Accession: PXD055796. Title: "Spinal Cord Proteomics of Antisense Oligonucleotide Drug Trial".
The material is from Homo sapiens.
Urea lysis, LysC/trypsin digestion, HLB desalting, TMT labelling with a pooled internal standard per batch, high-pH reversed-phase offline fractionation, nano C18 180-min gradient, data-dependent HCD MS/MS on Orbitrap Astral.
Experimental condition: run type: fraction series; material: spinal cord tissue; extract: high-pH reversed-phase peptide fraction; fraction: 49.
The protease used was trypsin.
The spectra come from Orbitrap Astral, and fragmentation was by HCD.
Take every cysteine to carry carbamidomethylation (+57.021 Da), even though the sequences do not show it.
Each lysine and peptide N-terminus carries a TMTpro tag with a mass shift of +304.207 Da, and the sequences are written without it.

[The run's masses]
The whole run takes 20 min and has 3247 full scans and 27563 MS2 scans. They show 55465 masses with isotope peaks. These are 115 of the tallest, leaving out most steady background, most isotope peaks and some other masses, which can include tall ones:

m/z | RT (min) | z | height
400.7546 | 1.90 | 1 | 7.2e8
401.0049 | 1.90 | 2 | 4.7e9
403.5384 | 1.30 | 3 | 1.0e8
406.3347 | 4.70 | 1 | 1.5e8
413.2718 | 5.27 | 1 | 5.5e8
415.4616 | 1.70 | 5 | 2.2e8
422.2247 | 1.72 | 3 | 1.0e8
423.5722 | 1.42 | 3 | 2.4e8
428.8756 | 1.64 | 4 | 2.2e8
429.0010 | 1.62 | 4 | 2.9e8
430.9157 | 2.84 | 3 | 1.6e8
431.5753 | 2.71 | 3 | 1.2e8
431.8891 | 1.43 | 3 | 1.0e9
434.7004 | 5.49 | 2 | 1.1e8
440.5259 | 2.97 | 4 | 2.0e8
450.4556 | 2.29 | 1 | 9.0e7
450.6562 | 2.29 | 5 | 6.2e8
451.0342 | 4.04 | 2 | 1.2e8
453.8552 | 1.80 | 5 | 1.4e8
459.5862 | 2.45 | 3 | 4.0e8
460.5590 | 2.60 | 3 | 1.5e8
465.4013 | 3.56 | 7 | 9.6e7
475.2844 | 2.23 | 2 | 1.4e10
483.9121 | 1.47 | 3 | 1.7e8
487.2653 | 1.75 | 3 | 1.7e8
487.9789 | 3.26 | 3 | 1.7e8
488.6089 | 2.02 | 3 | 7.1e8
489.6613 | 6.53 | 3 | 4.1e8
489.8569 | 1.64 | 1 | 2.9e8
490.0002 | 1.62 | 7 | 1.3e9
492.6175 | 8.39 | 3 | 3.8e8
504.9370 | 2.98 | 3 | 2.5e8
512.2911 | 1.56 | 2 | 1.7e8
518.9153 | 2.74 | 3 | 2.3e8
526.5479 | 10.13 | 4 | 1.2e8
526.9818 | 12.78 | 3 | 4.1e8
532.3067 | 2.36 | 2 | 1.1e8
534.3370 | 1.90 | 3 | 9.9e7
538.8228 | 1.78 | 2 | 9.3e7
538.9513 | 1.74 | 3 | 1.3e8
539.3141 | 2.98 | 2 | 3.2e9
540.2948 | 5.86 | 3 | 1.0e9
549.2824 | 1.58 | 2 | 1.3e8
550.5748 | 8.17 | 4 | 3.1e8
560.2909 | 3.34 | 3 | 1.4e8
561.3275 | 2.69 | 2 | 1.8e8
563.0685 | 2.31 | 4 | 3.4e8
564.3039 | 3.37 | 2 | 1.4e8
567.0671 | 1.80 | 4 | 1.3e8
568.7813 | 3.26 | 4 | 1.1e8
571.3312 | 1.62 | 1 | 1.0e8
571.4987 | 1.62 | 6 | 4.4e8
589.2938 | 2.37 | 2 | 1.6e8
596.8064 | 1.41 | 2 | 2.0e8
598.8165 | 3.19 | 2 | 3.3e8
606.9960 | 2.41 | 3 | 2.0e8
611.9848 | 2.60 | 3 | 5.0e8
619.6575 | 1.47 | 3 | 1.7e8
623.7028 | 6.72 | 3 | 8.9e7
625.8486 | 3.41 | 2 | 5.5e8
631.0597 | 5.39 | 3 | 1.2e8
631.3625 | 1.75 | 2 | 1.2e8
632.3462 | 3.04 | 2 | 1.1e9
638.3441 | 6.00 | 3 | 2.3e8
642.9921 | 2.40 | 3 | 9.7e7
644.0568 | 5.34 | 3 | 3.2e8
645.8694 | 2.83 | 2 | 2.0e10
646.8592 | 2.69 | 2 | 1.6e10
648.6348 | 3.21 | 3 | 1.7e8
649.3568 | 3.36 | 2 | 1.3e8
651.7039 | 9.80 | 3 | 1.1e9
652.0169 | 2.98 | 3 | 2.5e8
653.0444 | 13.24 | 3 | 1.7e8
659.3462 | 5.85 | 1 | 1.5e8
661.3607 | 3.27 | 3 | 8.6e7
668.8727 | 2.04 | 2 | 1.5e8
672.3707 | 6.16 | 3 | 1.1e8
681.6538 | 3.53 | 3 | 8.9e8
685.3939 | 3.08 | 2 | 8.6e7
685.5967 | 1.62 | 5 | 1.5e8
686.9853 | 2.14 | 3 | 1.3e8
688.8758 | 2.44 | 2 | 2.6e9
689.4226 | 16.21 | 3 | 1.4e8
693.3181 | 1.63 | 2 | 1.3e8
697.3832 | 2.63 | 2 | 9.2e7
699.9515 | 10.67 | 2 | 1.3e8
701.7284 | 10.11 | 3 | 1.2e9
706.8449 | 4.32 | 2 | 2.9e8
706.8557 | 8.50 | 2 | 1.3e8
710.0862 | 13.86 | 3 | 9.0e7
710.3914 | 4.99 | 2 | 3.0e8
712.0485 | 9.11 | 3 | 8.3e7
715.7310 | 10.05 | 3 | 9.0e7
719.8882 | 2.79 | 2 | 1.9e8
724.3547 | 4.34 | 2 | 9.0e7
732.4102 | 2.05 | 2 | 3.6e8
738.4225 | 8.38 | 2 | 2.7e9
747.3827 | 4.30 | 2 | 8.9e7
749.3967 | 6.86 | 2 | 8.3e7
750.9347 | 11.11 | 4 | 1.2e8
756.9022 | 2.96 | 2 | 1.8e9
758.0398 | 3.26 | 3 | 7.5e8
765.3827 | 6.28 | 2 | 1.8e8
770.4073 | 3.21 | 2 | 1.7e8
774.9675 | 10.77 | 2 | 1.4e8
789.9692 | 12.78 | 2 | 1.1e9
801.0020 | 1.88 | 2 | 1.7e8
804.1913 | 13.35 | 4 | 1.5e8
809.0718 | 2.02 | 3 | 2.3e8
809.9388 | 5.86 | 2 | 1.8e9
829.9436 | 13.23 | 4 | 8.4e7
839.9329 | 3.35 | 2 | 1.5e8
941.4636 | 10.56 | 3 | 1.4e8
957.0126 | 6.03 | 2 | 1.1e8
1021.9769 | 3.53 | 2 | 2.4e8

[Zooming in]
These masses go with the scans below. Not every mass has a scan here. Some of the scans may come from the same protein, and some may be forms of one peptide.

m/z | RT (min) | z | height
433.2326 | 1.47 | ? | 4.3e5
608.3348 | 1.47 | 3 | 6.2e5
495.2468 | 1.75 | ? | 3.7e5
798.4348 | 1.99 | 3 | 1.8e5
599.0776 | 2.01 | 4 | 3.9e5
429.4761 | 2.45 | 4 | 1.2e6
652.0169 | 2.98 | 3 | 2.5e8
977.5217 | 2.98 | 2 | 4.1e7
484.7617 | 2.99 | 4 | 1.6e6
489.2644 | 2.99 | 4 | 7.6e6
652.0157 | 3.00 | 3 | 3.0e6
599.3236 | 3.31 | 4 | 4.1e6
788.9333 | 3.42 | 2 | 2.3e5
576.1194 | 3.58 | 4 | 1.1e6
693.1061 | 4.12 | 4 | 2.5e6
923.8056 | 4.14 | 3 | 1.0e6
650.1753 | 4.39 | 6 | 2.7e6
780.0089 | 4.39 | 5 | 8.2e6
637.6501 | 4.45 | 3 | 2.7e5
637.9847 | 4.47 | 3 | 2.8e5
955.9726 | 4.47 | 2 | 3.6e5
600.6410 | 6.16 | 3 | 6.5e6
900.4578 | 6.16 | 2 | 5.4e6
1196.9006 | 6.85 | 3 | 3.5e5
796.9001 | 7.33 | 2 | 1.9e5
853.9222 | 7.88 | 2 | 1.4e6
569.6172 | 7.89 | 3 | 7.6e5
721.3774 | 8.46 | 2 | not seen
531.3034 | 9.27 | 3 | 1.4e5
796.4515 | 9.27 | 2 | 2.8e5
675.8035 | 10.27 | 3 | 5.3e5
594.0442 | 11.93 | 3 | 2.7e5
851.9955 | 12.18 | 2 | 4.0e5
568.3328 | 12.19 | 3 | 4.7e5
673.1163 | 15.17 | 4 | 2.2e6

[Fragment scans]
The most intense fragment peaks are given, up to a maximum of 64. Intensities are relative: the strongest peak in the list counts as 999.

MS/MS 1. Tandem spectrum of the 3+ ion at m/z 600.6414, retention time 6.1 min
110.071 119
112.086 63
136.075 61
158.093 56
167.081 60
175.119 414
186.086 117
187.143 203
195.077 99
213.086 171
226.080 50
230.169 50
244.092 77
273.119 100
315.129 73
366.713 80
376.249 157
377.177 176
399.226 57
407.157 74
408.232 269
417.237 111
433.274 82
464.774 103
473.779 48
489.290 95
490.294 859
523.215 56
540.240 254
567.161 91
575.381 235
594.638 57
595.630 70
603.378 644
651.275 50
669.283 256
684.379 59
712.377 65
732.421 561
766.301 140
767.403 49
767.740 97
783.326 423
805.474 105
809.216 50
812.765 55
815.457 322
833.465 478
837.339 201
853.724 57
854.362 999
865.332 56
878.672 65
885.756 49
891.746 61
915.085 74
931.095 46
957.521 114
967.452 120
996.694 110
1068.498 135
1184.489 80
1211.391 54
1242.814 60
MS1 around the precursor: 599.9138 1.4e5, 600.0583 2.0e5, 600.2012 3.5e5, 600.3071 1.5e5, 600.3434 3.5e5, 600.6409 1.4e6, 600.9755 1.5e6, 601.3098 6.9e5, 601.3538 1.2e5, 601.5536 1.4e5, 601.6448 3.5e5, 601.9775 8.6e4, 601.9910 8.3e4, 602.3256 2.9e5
Identified fragments: y1 at 175.119; y3 at 377.177; y4 at 540.240; y5 at 669.283; y6 at 783.326; y7 at 854.362; y8 at 967.452; y9 at 1068.498; b1 at 376.249; b2 at 433.274; b3 at 490.294; b4 at 603.378; b5 at 732.421; b6 at 833.465; y1-NH3 at 158.093; y2-NH3 at 273.119; y4-NH3 at 523.215; y5-H2O at 651.275; y6-NH3 at 766.301; y7-NH3 at 837.339; b6-H2O at 815.457; a4 at 575.381; a6 at 805.474; parent-H2O^3+ at 594.638; internal-AN at 186.086; internal-NE-H2O at 226.080; internal-NE at 244.092; internal-ANE at 315.129; internal-NEY at 407.157; immonium R-NH3 at 112.086; immonium Y at 136.075
First choice: AGGIETIANEYSDR
Match confidence: confident, 99%
Protein: Heat shock 70 kDa protein 4 (HSPA4, P34932)

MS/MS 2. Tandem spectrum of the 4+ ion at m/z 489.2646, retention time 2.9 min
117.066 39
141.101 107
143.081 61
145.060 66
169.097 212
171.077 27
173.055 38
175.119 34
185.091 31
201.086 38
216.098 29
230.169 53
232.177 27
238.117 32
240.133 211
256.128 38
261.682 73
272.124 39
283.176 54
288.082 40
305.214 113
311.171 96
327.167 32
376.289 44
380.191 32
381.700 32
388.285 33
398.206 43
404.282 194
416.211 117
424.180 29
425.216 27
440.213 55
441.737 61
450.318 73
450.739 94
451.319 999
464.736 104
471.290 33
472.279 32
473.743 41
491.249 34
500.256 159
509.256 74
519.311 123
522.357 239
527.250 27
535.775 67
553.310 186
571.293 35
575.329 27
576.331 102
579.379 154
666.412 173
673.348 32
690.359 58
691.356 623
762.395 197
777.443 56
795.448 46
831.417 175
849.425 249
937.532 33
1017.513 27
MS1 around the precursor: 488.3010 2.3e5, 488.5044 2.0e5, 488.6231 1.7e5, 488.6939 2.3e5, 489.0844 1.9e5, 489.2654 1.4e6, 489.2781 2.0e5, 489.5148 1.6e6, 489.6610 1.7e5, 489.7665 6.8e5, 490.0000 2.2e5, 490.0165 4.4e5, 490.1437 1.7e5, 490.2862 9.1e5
Identified fragments: y1 at 451.319; y2 at 522.357; y2^2+ at 261.682; y3 at 579.379; y4 at 666.412; y5 at 795.448; y7 at 937.532; y9^2+ at 553.310; b1 at 404.282; b2 at 519.311; b3 at 576.331; b4 at 691.356; b5 at 762.395; b6 at 849.425; b8 at 1017.513; y5-H2O at 777.443; b4-H2O at 673.348; b6-H2O at 831.417; a1 at 376.289; internal-SG-CO at 117.066; internal-PA-CO at 141.101; internal-AA at 143.081; internal-SG at 145.060; internal-PA at 169.097; internal-N[Deamidated]G at 173.055; internal-SP at 185.091; internal-AE at 201.086; internal-SGA at 216.098; internal-ASP-H2O at 238.117; internal-PAA at 240.133; internal-ASP at 256.128; internal-AAE at 272.124; internal-N[Deamidated]GD at 288.082; internal-PAAA at 311.171; internal-ASPA at 327.167; internal-PAAAE at 440.213; whole tag at 305.214
First choice: VN[Deamidated]GDASPAAAESGAK
Match confidence: confident, 99%
Protein: Myristoylated alanine-rich C-kinase substrate (MARCKS, P29966)

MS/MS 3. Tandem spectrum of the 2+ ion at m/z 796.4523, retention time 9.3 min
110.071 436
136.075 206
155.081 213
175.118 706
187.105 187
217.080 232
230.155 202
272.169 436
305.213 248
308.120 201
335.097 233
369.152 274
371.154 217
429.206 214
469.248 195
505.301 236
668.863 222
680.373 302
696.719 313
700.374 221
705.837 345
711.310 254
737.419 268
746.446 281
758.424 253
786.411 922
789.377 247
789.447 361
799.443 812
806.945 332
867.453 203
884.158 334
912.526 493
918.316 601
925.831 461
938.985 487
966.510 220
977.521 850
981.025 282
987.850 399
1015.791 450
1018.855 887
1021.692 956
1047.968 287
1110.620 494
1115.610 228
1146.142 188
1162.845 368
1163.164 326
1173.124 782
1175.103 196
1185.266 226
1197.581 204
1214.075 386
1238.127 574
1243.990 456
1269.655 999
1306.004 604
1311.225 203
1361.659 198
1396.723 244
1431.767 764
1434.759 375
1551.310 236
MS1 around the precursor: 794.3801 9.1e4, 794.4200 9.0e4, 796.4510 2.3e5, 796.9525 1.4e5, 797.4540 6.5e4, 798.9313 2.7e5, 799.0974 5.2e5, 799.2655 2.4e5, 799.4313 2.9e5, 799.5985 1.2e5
Identified fragments: y1 at 175.118; y2 at 272.169; y6 at 700.374; y7 at 799.443; y8 at 912.526; b3 at 680.373; whole tag at 305.213
First choice: PMFIVNTNVPR
Match confidence: fairly confident, 90%
Protein: Macrophage migration inhibitory factor (MIF, P14174)

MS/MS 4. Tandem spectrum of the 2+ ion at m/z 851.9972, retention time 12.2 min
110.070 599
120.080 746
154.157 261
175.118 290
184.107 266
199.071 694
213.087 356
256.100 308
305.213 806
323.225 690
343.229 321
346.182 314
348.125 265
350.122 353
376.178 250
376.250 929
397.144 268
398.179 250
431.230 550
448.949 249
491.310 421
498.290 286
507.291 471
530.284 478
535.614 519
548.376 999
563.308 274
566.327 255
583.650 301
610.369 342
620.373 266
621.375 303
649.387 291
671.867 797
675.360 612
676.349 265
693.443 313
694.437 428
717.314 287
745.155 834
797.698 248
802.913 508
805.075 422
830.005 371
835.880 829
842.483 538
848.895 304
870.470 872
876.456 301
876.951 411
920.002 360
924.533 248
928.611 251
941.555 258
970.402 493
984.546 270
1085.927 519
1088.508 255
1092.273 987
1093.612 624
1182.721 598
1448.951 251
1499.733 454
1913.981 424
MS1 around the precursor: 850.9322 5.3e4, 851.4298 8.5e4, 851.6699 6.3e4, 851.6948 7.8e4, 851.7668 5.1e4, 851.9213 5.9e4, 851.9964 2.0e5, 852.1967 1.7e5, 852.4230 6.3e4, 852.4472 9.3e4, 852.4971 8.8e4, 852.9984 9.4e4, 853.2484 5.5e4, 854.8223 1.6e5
Identified fragments: y2 at 548.376; b1 at 376.250; b2 at 507.291; b3 at 620.373; b5 at 870.470; whole tag at 305.213
First choice: AMLSYVWPK
Match confidence: fairly confident, 90%
Protein: Iron-sulfur clusters transporter ABCB7, mitochondrial (ABCB7, O75027)

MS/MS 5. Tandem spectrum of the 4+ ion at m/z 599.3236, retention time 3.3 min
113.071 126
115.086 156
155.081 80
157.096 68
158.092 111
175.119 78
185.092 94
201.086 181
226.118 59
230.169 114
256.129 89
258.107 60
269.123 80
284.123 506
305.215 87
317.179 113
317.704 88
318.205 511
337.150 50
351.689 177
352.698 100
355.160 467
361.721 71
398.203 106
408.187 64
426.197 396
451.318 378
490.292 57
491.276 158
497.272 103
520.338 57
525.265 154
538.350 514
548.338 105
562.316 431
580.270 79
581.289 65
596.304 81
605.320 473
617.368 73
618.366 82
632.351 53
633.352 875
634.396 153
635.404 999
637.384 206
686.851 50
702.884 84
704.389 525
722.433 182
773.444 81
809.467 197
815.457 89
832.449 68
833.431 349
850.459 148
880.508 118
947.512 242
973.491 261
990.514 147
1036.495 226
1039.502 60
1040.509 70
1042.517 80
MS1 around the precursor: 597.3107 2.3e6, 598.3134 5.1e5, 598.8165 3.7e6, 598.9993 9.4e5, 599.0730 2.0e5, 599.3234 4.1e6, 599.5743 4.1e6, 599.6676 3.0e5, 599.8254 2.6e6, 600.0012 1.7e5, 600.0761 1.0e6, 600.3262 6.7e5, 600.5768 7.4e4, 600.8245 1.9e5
Identified fragments: y1 at 451.318; y2 at 538.350; y3 at 635.404; y3^2+ at 318.205; y4 at 722.433; y4^2+ at 361.721; y5 at 809.467; y6 at 880.508; y7^2+ at 490.292; y12^2+ at 702.884; b2 at 491.276; b3 at 562.316; b4 at 633.352; b5 at 704.389; b6 at 833.431; b7 at 990.514; y2-H2O at 520.338; b7-NH3 at 973.491; internal-PG at 155.081; internal-SP-CO at 157.096; internal-SP at 185.092; internal-EA at 201.086; internal-GEA at 258.107; internal-PGE at 284.123; internal-PGEA at 355.160; internal-PGEAA at 426.197; internal-PGEAAV at 525.265; whole tag at 305.215
First choice: GEAAAER[Deamidated]PGEAAVASSPSK
Match confidence: fairly confident, 90%
Protein: Myristoylated alanine-rich C-kinase substrate (MARCKS, P29966)

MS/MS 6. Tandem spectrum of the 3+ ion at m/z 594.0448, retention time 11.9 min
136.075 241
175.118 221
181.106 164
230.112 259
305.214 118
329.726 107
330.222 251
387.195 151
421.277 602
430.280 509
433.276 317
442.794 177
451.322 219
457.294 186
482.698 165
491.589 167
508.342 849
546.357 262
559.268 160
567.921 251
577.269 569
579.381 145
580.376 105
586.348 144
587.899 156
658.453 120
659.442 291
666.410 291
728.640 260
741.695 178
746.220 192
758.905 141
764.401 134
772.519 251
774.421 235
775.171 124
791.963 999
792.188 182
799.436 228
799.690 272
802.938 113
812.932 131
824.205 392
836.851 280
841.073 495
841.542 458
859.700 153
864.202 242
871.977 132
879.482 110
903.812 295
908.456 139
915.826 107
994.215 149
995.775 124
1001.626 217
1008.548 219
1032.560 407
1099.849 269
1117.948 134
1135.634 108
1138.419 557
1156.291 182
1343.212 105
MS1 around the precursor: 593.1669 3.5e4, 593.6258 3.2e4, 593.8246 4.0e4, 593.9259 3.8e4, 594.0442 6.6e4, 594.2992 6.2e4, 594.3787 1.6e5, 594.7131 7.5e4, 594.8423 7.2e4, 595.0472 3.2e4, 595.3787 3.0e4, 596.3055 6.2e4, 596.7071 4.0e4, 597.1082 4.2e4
Identified fragments: y1 at 451.322; y2 at 508.342; y3 at 579.381; y4 at 666.410; b1 at 433.276; b2 at 546.357; b3 at 659.442; b4 at 772.519; b7 at 1001.626; b5-H2O at 841.542; internal-SAA at 230.112; whole tag at 305.214
First choice: QLLLSAALSAGK
Match confidence: confident, 99%
Protein: Chitinase-3-like protein 1 (CHI3L1, P36222)

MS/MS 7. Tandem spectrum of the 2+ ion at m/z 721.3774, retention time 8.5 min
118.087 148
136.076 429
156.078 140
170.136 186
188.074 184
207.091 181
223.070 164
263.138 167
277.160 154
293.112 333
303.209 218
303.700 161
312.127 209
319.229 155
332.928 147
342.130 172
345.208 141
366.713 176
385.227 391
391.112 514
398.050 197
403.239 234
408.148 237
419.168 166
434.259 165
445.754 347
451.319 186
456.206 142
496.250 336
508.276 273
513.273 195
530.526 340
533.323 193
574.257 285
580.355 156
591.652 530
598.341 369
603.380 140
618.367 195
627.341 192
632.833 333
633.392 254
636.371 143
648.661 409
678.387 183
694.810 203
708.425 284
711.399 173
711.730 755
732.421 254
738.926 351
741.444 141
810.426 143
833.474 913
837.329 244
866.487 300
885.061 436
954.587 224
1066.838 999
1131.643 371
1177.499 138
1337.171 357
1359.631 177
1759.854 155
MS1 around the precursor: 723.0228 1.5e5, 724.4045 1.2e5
Identified fragments: b4 at 603.380; b5 at 732.421; b6 at 833.474; b9 at 1131.643; y2-H2O at 293.112; y3-NH3 at 408.148; immonium Y at 136.076
First choice: AGGIETIANEY
Match confidence: tentative, 40%
Runners-up: something unlisted (tentative, 60%)
Protein: Heat shock 70 kDa protein 4 (HSPA4, P34932), if the peptide is right

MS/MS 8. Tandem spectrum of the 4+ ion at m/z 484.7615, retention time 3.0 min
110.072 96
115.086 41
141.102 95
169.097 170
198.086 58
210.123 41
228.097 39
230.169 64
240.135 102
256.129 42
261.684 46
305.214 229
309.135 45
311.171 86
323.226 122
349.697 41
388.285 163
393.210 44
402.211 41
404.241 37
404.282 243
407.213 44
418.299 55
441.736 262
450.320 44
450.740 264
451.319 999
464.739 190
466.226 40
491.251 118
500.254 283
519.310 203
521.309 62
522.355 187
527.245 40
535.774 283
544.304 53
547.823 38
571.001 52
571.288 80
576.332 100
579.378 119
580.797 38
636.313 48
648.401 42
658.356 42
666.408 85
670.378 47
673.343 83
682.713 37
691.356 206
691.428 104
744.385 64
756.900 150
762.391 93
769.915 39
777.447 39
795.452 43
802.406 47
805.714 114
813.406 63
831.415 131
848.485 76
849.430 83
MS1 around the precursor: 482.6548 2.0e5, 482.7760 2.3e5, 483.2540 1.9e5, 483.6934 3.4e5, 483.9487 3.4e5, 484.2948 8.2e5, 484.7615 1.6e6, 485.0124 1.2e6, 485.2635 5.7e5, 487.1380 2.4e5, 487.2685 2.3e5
Compared with scan 2, the neutral mass is about 18.01 Da lighter. The peaks in common include scan 2's b1, y1, y2, y2^2+, y3, y4 and y5. Shifted by that mass: scan 2's b4 to 673.343, b5 to 744.385, b6 to 831.415.
Identified fragments: y1 at 451.319; y2 at 522.355; y2^2+ at 261.684; y3 at 579.378; y4 at 666.408; y5 at 795.452; b1 at 404.282; b4 at 673.343; b5 at 744.385; b6 at 831.415; y4-H2O at 648.401; y5-H2O at 777.447; y6-H2O at 848.485; y9-H2O^2+ at 544.304; b6-H2O at 813.406; internal-PAA at 240.135; internal-ASP at 256.129; internal-PAAA at 311.171; internal-PAAAES at 527.245; whole tag at 305.214
First choice: VN[Ammonia-loss]GDASPAAAESGAK
Match confidence: leaning, 70%
Runners-up: something unlisted (doubtful, 30%)
Protein: Myristoylated alanine-rich C-kinase substrate (MARCKS, P29966), if the peptide is right

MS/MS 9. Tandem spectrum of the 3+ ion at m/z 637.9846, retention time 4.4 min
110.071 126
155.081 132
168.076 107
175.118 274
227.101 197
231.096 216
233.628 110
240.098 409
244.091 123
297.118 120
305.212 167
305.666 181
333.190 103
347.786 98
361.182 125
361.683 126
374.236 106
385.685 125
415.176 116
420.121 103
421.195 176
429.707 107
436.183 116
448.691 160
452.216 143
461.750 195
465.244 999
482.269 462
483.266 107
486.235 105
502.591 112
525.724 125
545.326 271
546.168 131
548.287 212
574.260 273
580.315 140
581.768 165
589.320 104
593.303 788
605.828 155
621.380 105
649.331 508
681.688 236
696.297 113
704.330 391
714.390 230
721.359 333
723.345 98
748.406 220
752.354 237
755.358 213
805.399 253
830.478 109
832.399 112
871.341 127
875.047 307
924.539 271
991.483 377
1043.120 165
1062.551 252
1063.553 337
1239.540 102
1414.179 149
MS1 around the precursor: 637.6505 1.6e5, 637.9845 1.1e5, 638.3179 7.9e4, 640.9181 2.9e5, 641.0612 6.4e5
Identified fragments: y1 at 175.118; y4 at 548.287; y5 at 649.331; y6 at 748.406; y8 at 991.483; b1 at 465.244; b2 at 593.303; b3 at 721.359; b3-NH3 at 704.330; b4-NH3 at 832.399; whole tag at 305.212
First choice: CQQQANEVTEIMR at M+1
Match confidence: confident, 99%
Protein: Vesicle-associated membrane protein 5 (VAMP5, O95183)

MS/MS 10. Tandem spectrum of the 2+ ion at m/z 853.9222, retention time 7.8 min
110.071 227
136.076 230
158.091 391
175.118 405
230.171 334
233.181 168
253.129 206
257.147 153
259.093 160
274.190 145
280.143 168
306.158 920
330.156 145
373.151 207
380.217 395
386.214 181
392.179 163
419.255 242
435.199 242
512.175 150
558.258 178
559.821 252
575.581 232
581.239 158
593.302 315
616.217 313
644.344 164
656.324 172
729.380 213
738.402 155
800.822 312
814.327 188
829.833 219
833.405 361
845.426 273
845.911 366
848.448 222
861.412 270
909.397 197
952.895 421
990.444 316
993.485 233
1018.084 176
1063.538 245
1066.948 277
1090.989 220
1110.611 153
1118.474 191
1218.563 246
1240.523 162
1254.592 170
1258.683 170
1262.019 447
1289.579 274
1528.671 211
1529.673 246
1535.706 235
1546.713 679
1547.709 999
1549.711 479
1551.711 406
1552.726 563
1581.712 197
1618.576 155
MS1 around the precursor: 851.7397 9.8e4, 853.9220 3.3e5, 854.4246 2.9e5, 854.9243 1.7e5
Identified fragments: y1 at 175.118; y2 at 306.158; y3 at 435.199; y8 at 1118.474; b1 at 419.255; y1-NH3 at 158.091; y4-NH3 at 581.239; b6-NH3 at 993.485; immonium Y at 136.076
First choice: NAVEEYVYEMR
Match confidence: confident, 98%
Protein: Heat shock 70 kDa protein 4 (HSPA4, P34932)

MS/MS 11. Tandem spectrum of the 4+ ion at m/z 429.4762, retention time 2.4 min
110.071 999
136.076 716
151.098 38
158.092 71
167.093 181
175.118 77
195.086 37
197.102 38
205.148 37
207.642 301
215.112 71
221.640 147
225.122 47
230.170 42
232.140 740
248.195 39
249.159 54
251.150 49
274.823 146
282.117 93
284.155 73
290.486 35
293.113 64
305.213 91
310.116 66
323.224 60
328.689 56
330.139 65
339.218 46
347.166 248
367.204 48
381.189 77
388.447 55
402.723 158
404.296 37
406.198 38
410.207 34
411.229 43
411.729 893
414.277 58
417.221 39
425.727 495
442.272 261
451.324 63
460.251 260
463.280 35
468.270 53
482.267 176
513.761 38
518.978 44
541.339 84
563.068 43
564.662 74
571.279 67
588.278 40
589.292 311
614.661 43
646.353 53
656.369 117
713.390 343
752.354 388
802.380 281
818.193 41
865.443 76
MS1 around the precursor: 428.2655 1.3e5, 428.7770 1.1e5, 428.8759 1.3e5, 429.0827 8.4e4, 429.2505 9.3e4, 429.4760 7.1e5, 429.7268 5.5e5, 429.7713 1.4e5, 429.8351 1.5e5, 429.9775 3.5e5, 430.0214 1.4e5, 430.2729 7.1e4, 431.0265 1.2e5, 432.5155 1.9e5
Identified fragments: y1 at 175.118; y2 at 232.140; y3 at 347.166; y4 at 460.251; y5 at 589.292; y6 at 752.354; y7 at 865.443; b1 at 442.272; b1^2+ at 221.640; b2 at 541.339; b3 at 656.369; b3^2+ at 328.689; b4 at 713.390; b5^2+ at 425.727; b5^3+ at 284.155; b6^2+ at 482.267; y1-NH3 at 158.092; y2-NH3 at 215.112; y3-NH3 at 330.139; y5-H2O at 571.279; a1 at 414.277; internal-GH-CO at 167.093; internal-GH at 195.086; internal-HL at 251.150; internal-YE at 293.113; internal-DGH at 310.116; internal-LYE at 406.198; immonium H at 110.071; immonium Y at 136.076; whole tag at 305.213
First choice: HVDGHLYELDGR
Match confidence: confident, 99%
Protein: Ubiquitin carboxyl-terminal hydrolase isozyme L3 (UCHL3, P15374)

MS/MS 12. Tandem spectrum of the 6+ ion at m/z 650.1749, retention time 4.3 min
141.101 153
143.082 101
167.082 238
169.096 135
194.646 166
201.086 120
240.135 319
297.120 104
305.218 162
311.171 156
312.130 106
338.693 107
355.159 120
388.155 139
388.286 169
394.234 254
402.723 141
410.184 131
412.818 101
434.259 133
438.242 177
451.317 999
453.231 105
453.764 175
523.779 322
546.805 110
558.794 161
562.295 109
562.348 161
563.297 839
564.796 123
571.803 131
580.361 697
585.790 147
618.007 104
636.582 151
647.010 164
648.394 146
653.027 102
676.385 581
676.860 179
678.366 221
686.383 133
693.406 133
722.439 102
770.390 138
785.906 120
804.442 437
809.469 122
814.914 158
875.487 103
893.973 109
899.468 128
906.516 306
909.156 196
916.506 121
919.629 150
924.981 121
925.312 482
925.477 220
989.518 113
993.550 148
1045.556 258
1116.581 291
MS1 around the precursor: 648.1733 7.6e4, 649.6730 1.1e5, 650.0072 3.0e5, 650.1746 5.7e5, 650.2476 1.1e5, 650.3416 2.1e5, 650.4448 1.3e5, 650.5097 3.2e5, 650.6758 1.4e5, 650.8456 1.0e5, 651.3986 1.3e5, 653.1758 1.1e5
Identified fragments: y1 at 451.317; y2 at 580.361; y4 at 722.439; y5 at 809.469; y6 at 906.516; y6^2+ at 453.764; y7 at 993.550; b1 at 434.259; b2 at 563.297; b3 at 676.385; b4 at 804.442; b5 at 875.487; b6 at 989.518; y2-H2O at 562.348; b16-NH3^2+ at 1116.581; a3 at 648.394; parent-H2O^6+ at 647.010; internal-AP-CO at 141.101; internal-AA at 143.082; internal-AP at 169.096; internal-AE at 201.086; internal-APA at 240.135; internal-APAA at 311.171; internal-PAAD at 355.159; internal-PAADKE at 916.506
First choice: EELQANGSAPAADKEEPAAAGSGAASPSAAEK at M+1
Match confidence: fairly confident, 90%
Protein: Myristoylated alanine-rich C-kinase substrate (MARCKS, P29966)

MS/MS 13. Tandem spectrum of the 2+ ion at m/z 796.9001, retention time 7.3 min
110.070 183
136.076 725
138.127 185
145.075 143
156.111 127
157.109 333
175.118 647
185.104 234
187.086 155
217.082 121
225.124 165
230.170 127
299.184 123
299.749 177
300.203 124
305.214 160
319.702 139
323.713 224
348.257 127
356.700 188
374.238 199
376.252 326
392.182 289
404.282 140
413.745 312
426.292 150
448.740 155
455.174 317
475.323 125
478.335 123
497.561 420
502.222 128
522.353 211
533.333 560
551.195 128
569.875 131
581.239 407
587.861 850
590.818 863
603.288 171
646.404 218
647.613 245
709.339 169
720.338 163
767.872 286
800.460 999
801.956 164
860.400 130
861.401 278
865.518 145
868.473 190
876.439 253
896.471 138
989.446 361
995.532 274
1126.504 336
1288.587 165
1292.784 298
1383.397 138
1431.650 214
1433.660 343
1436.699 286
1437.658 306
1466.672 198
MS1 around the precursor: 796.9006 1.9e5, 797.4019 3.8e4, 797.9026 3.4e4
Identified fragments: y1 at 175.118; y6 at 860.400; y7 at 989.446; b1 at 376.252; b2 at 475.323; b5 at 896.471; b6 at 995.532; y1-H2O at 157.109; y4-NH3 at 581.239; a1 at 348.257; a5 at 868.473; immonium Y at 136.076; whole tag at 305.214
First choice: AVEEYVYEMR
Match confidence: confident, 99%
Protein: Heat shock 70 kDa protein 4 (HSPA4, P34932)

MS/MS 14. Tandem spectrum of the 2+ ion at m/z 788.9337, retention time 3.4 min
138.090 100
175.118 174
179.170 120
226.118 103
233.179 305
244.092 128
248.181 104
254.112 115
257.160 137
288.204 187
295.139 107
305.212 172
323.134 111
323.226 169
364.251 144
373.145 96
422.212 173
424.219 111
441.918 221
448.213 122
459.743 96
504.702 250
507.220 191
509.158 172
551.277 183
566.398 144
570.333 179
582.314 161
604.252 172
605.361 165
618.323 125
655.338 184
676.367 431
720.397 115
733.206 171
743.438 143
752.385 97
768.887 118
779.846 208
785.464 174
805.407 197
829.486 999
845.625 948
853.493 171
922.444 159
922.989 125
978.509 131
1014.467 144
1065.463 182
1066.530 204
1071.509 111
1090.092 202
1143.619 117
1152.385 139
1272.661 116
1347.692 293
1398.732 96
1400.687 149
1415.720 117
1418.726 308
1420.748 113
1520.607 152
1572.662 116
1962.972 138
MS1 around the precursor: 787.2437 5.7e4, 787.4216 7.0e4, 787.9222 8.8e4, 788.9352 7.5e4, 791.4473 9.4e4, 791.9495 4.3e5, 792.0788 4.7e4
Identified fragments: y1 at 175.118; y2 at 288.204; y8 at 829.486; y11 at 1143.619; b5 at 805.407; y5-H2O at 570.333; b10-NH3 at 1272.661; a3 at 605.361; whole tag at 305.212
First choice: EAQDGLATAQLR
Match confidence: fairly confident, 90%
Protein: Liprin-alpha-3 (PPFIA3, O75145)

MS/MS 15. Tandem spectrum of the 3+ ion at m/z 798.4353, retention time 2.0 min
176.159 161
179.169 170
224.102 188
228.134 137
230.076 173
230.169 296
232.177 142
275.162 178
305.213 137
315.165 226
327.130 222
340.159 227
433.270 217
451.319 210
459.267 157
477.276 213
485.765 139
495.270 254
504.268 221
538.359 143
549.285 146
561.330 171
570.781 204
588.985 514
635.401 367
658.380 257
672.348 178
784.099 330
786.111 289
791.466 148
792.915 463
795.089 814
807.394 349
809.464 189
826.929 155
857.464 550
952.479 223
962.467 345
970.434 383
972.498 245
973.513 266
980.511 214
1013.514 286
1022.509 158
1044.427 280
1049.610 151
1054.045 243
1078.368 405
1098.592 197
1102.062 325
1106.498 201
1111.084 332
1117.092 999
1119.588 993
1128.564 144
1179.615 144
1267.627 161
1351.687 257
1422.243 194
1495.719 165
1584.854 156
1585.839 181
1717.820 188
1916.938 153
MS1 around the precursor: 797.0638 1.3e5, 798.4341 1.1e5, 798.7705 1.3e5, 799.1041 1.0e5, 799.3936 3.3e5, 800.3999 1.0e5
Against scan 5, this peptide measures about 0.98 Da lighter. Recurring here: that scan's y1, y2, y3 and y5.
Identified fragments: y1 at 451.319; y2 at 538.359; y3 at 635.401; y5 at 809.464; y9^2+ at 561.330; b7^2+ at 495.270; b11^2+ at 672.348; b14 at 1584.854; b14^2+ at 792.915; y5-H2O at 791.466; b7-NH3 at 972.498; whole tag at 305.213
First choice: GEAAAERPGEAAVASSPSK
Match confidence: fairly confident, 90%
Protein: Myristoylated alanine-rich C-kinase substrate (MARCKS, P29966)

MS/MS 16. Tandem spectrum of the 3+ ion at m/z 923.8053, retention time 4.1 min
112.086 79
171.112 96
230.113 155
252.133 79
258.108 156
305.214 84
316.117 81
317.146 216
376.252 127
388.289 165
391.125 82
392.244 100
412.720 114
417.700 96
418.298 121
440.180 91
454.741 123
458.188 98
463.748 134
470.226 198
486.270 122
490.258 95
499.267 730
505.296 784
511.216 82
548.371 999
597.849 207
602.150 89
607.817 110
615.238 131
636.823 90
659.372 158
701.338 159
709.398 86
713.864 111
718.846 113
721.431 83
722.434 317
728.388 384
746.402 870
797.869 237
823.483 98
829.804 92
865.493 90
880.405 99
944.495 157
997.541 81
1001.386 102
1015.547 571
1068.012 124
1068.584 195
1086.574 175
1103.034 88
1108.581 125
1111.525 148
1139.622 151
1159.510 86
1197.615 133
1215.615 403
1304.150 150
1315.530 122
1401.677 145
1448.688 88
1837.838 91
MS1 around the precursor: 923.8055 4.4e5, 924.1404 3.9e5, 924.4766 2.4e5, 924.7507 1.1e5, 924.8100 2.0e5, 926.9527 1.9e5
Identified fragments: y2 at 548.371; y4 at 722.434; y5 at 823.483; y7 at 997.541; y8 at 1068.584; y9 at 1139.622; b1 at 376.252; b2 at 505.296; b4 at 659.372; b5 at 746.402; b7 at 944.495; b8 at 1015.547; b9 at 1086.574; b10 at 1215.615; b12 at 1401.677; b5-H2O at 728.388; b10-H2O at 1197.615; internal-AAS at 230.113; internal-AEG at 258.108; internal-SAAS at 317.146; internal-PTAAE at 470.226; whole tag at 305.214
First choice: AEPGSPTAAEGEAASAASSTSSPK
Match confidence: confident, 99%
Protein: Myristoylated alanine-rich C-kinase substrate (MARCKS, P29966)

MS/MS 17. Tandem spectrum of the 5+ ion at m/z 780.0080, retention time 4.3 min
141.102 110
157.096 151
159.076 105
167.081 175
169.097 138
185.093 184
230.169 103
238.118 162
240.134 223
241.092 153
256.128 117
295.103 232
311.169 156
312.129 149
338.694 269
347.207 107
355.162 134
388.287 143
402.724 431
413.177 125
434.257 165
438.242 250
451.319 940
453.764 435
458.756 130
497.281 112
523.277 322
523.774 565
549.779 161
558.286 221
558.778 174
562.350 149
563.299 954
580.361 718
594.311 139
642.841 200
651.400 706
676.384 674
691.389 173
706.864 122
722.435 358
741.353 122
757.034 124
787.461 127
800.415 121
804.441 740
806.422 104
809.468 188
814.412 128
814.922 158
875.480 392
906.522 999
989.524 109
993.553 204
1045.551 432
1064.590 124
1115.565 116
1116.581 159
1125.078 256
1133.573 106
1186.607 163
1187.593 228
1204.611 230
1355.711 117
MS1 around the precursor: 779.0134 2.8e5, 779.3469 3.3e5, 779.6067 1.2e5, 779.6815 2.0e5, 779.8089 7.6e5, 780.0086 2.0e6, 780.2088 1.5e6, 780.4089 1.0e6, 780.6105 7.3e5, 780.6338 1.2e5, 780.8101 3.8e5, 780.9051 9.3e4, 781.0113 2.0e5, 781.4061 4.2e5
Identified fragments: y1 at 451.319; y2 at 580.361; y3 at 651.400; y4 at 722.435; y5 at 809.468; y6 at 906.522; y6^2+ at 453.764; y7 at 993.553; y7^2+ at 497.281; y8 at 1064.590; b1 at 434.257; b2 at 563.299; b3 at 676.384; b4 at 804.441; b5 at 875.480; b6 at 989.524; b8 at 1133.573; b9 at 1204.611; b16^2+ at 1125.078; y2-H2O at 562.350; b8-H2O at 1115.565; b9-H2O at 1186.607; b9-NH3 at 1187.593; internal-AP-CO at 141.102; internal-SP-CO at 157.096; internal-SA at 159.076; internal-SP-H2O at 167.081; internal-AP at 169.097; internal-SP at 185.093; internal-SAP-H2O at 238.118; internal-APA at 240.134; internal-SAP at 256.128; internal-APAA at 311.169; internal-PAAD at 355.162; internal-KEE at 691.389; internal-PAADK at 787.461; internal-DKEE at 806.422
First choice: EELQANGSAPAADKEEPAAAGSGAASPSAAEK at M+1
Match confidence: confident, 99%
Protein: Myristoylated alanine-rich C-kinase substrate (MARCKS, P29966)

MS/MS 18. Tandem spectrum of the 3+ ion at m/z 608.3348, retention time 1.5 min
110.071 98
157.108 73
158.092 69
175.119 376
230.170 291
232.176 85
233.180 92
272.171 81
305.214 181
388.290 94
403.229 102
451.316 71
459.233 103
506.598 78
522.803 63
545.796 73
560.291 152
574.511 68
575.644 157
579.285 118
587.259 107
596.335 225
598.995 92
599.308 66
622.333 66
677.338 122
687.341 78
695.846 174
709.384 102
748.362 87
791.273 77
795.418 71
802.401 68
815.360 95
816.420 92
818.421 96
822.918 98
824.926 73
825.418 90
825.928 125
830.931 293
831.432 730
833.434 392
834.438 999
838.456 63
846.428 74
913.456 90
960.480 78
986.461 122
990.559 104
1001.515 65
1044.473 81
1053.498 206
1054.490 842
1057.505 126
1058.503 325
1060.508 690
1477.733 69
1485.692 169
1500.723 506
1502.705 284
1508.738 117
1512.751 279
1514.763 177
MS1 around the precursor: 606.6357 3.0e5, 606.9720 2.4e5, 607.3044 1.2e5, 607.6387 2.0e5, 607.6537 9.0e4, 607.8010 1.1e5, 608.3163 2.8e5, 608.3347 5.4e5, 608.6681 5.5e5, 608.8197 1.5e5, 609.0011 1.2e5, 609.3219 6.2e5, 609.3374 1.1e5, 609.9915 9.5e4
Identified fragments: y1 at 451.316; y6 at 990.559; b4 at 677.338; b5 at 833.434; b7 at 1001.515; b9^2+ at 622.333; y4-NH3^2+ at 403.229; b5-NH3 at 816.420; b6-NH3 at 913.456; whole tag at 305.214
First choice: GEGERPAQNEK
Match confidence: fairly confident, 90%
Protein: Heterogeneous nuclear ribonucleoprotein M (HNRNPM, P52272)

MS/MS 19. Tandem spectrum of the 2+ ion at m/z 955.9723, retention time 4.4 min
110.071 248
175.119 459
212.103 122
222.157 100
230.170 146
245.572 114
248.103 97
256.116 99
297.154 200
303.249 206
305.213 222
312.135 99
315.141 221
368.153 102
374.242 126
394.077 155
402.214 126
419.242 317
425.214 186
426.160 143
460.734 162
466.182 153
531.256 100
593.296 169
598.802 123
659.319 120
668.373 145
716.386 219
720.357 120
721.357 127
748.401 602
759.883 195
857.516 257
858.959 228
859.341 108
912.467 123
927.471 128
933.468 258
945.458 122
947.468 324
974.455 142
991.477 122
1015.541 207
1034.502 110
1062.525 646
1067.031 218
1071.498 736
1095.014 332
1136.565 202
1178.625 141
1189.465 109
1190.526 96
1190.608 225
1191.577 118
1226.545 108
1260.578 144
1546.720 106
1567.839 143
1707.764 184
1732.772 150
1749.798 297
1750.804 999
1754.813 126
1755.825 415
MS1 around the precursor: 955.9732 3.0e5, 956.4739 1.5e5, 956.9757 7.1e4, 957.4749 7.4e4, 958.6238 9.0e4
Identified fragments: y1 at 175.119; y3 at 419.242; y6 at 748.401; y8 at 991.477; y9 at 1062.525; b2 at 593.296; b3 at 721.357; b6 at 1034.502; y3-NH3 at 402.214; y4-NH3 at 531.256; y8-NH3 at 974.455; parent-NH3^2+ at 947.468; whole tag at 305.213
First choice: CQQQANEVTEIMR
Match confidence: confident, 99%
Protein: Vesicle-associated membrane protein 5 (VAMP5, O95183)

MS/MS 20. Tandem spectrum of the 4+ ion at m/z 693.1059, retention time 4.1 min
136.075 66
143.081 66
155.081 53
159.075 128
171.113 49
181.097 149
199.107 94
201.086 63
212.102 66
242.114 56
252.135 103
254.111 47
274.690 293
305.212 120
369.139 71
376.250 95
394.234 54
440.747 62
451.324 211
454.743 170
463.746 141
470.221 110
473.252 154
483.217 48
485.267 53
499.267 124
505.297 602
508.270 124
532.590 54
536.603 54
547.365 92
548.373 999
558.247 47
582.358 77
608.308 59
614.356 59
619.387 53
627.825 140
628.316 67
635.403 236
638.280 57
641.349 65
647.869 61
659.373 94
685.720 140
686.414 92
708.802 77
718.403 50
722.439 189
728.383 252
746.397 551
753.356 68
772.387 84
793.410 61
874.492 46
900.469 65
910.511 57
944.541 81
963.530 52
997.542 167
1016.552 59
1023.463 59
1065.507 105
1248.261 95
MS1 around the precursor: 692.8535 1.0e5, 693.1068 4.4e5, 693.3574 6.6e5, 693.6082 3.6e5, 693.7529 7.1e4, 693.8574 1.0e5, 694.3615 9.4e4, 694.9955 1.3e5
The same neutral mass as scan 16, at another charge and at about the same time. Shared peaks include scan 16's b1, b2, b4, b5, y2, y4 and y7.
Identified fragments: y1 at 451.324; y2 at 548.373; y2^2+ at 274.690; y3 at 635.403; y4 at 722.439; y6 at 910.511; y7 at 997.542; b1 at 376.250; b2 at 505.297; b4 at 659.373; b5 at 746.397; b4-H2O at 641.349; b5-H2O at 728.383; a5 at 718.403; internal-AA at 143.081; internal-PG at 155.081; internal-AS at 159.075; internal-PT-CO at 171.113; internal-PT-H2O at 181.097; internal-PT at 199.107; internal-AE at 201.086; internal-PGS at 242.114; internal-PTAAE at 470.221; whole tag at 305.212
First choice: AEPGSPTAAEGEAASAASSTSSPK
Match confidence: fairly confident, 90%
Protein: Myristoylated alanine-rich C-kinase substrate (MARCKS, P29966)

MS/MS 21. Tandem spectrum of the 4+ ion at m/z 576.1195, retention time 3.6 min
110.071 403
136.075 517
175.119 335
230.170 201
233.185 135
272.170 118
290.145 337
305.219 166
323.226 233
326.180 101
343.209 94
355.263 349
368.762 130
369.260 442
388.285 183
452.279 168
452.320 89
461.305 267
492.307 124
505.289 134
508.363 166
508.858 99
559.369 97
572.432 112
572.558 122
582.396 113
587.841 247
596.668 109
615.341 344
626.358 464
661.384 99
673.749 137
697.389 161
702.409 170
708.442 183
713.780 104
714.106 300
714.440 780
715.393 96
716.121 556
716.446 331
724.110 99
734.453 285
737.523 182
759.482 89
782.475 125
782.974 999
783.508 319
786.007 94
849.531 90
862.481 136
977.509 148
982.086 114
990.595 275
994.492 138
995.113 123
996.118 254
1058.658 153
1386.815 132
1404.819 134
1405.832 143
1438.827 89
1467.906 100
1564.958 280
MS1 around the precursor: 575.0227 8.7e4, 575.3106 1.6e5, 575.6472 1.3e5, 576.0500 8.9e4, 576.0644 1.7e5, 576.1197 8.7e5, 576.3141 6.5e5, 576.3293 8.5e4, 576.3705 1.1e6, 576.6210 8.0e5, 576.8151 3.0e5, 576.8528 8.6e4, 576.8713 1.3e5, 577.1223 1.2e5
Identified fragments: y1 at 175.119; y2 at 272.170; y3 at 343.209; y6 at 626.358; y7 at 1058.658; y11 at 1467.906; y11^2+ at 734.453; y12 at 1564.958; y12^2+ at 782.974; b1 at 737.523; b1^2+ at 369.260; b7^3+ at 559.369; y3-NH3 at 326.180
First choice: KPPLAQKPSVAPR
Match confidence: confident, 99%
Protein: Huntingtin-interacting protein 1-related protein (HIP1R, O75146)

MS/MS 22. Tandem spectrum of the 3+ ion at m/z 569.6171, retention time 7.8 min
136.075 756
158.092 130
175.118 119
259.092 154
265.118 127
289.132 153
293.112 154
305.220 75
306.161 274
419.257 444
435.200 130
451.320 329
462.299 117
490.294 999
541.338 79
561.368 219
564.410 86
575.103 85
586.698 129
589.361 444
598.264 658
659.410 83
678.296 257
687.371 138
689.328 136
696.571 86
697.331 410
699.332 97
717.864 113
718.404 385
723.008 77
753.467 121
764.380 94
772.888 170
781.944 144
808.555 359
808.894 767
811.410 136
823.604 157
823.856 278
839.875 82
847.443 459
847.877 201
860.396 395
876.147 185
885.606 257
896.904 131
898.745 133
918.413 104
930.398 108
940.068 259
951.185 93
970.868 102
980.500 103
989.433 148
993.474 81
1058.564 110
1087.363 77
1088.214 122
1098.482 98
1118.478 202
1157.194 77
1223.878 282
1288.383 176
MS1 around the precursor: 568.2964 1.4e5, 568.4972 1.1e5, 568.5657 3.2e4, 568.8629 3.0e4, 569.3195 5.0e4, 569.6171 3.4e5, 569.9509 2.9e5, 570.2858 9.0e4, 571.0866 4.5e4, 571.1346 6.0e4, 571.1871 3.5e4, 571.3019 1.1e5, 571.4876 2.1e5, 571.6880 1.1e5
Same neutral mass as scan 10, at another charge and at about the same time. Shared peaks include scan 10's b1, y1, y2, y3 and y8.
Identified fragments: y1 at 175.118; y2 at 306.161; y3 at 435.200; y4 at 598.264; y5 at 697.331; y6 at 860.396; y7 at 989.433; y8 at 1118.478; b1 at 419.257; b2 at 490.294; b3 at 589.361; b4 at 718.404; b5 at 847.443; y1-NH3 at 158.092; y2-NH3 at 289.132; b6-NH3 at 993.474; a2 at 462.299; a3 at 561.368; internal-EE at 259.092; internal-EY-CO at 265.118; internal-EY at 293.112; immonium Y at 136.075
First choice: NAVEEYVYEMR
Match confidence: confident, 99%
Protein: Heat shock 70 kDa protein 4 (HSPA4, P34932)

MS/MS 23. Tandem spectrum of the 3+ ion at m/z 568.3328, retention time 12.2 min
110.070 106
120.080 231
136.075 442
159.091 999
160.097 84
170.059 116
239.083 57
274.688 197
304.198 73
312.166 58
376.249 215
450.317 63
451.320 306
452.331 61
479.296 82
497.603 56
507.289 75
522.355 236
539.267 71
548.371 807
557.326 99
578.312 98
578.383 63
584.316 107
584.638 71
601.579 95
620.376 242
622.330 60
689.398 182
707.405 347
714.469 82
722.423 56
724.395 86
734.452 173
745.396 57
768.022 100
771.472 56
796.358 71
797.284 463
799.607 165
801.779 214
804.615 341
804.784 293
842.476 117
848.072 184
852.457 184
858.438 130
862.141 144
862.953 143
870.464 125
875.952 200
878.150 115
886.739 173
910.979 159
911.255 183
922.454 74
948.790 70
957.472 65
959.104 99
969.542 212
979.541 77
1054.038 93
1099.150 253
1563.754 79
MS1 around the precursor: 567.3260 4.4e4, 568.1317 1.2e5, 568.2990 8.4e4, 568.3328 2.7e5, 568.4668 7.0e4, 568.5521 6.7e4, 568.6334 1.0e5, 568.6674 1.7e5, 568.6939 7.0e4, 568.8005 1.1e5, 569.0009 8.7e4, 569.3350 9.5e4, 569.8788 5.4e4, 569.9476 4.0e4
The same neutral mass as scan 4, at another charge and at about the same time. Recurring here: that scan's b1, b2, b3, b5 and y2.
Identified fragments: y1 at 451.320; y2 at 548.371; y2^2+ at 274.688; y3 at 734.452; b1 at 376.249; b2 at 507.289; b3 at 620.376; b4 at 707.405; b5 at 870.464; b6 at 969.542; y5-NH3 at 979.541; b4-H2O at 689.398; b5-H2O at 852.457; a2 at 479.296; a5 at 842.476; immonium Y at 136.075; immonium W at 159.091
First choice: AMLSYVWPK
Match confidence: confident, 99%
Protein: Iron-sulfur clusters transporter ABCB7, mitochondrial (ABCB7, O75027)

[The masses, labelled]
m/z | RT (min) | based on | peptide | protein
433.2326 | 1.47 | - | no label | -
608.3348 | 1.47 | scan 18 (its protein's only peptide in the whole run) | GEGERPAQNEK | HNRNPM (rests on one peptide)
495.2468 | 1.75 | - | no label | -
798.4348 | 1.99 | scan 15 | GEAAAERPGEAAVASSPSK | MARCKS
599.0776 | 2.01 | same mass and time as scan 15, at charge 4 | GEAAAERPGEAAVASSPSK | MARCKS
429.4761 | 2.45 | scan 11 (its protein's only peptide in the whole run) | HVDGHLYELDGR | UCHL3 (rests on one peptide)
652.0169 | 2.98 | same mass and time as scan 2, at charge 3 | VN[Deamidated]GDASPAAAESGAK | MARCKS
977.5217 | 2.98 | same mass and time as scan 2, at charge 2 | VN[Deamidated]GDASPAAAESGAK | MARCKS
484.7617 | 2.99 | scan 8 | VN[Ammonia-loss]GDASPAAAESGAK (uncertain) | MARCKS, if the peptide is right
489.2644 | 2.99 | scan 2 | VN[Deamidated]GDASPAAAESGAK | MARCKS
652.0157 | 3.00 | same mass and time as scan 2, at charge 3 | VN[Deamidated]GDASPAAAESGAK | MARCKS
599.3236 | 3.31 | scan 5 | GEAAAER[Deamidated]PGEAAVASSPSK | MARCKS
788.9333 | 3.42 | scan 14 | EAQDGLATAQLR | PPFIA3
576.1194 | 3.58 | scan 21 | KPPLAQKPSVAPR | HIP1R
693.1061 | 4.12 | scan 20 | AEPGSPTAAEGEAASAASSTSSPK | MARCKS
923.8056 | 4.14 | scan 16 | AEPGSPTAAEGEAASAASSTSSPK | MARCKS
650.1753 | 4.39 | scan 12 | EELQANGSAPAADKEEPAAAGSGAASPSAAEK at M+1 | MARCKS
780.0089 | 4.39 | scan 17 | EELQANGSAPAADKEEPAAAGSGAASPSAAEK at M+1 | MARCKS
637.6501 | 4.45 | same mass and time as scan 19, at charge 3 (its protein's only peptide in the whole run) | CQQQANEVTEIMR | VAMP5 (rests on one peptide)
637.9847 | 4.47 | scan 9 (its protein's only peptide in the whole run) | CQQQANEVTEIMR at M+1 | VAMP5 (rests on one peptide)
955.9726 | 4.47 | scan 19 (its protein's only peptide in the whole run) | CQQQANEVTEIMR | VAMP5 (rests on one peptide)
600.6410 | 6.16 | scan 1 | AGGIETIANEYSDR | HSPA4
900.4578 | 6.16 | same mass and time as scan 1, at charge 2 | AGGIETIANEYSDR | HSPA4
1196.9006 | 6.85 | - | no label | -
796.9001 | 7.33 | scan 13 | AVEEYVYEMR | HSPA4
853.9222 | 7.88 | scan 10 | NAVEEYVYEMR | HSPA4
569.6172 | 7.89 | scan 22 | NAVEEYVYEMR | HSPA4
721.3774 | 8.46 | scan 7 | AGGIETIANEY (only a guess) | HSPA4, if the peptide is right
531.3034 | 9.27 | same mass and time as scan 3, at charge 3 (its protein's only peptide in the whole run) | PMFIVNTNVPR | MIF (rests on one peptide)
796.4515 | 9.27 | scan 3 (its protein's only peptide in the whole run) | PMFIVNTNVPR | MIF (rests on one peptide)
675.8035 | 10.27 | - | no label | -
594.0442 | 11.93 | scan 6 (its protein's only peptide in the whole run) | QLLLSAALSAGK | CHI3L1 (rests on one peptide)
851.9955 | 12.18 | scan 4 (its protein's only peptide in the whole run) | AMLSYVWPK | ABCB7 (rests on one peptide)
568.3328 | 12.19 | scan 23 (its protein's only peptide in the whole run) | AMLSYVWPK | ABCB7 (rests on one peptide)
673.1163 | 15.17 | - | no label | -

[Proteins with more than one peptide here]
- Scans 1, 10, 13 and 22: 3 peptides of Heat shock 70 kDa protein 4 (HSPA4, P34932). These scans cover residues 20-33 and 619-629 of its 840 residues. Scan 7 may belong here too.
- Scans 2, 5, 12, 15, 16, 17 and 20: 4 peptides of Myristoylated alanine-rich C-kinase substrate (MARCKS, P29966). These scans cover residues 12-30, 41-87 and 114-137 of its 332 residues. Scan 8 may belong here too.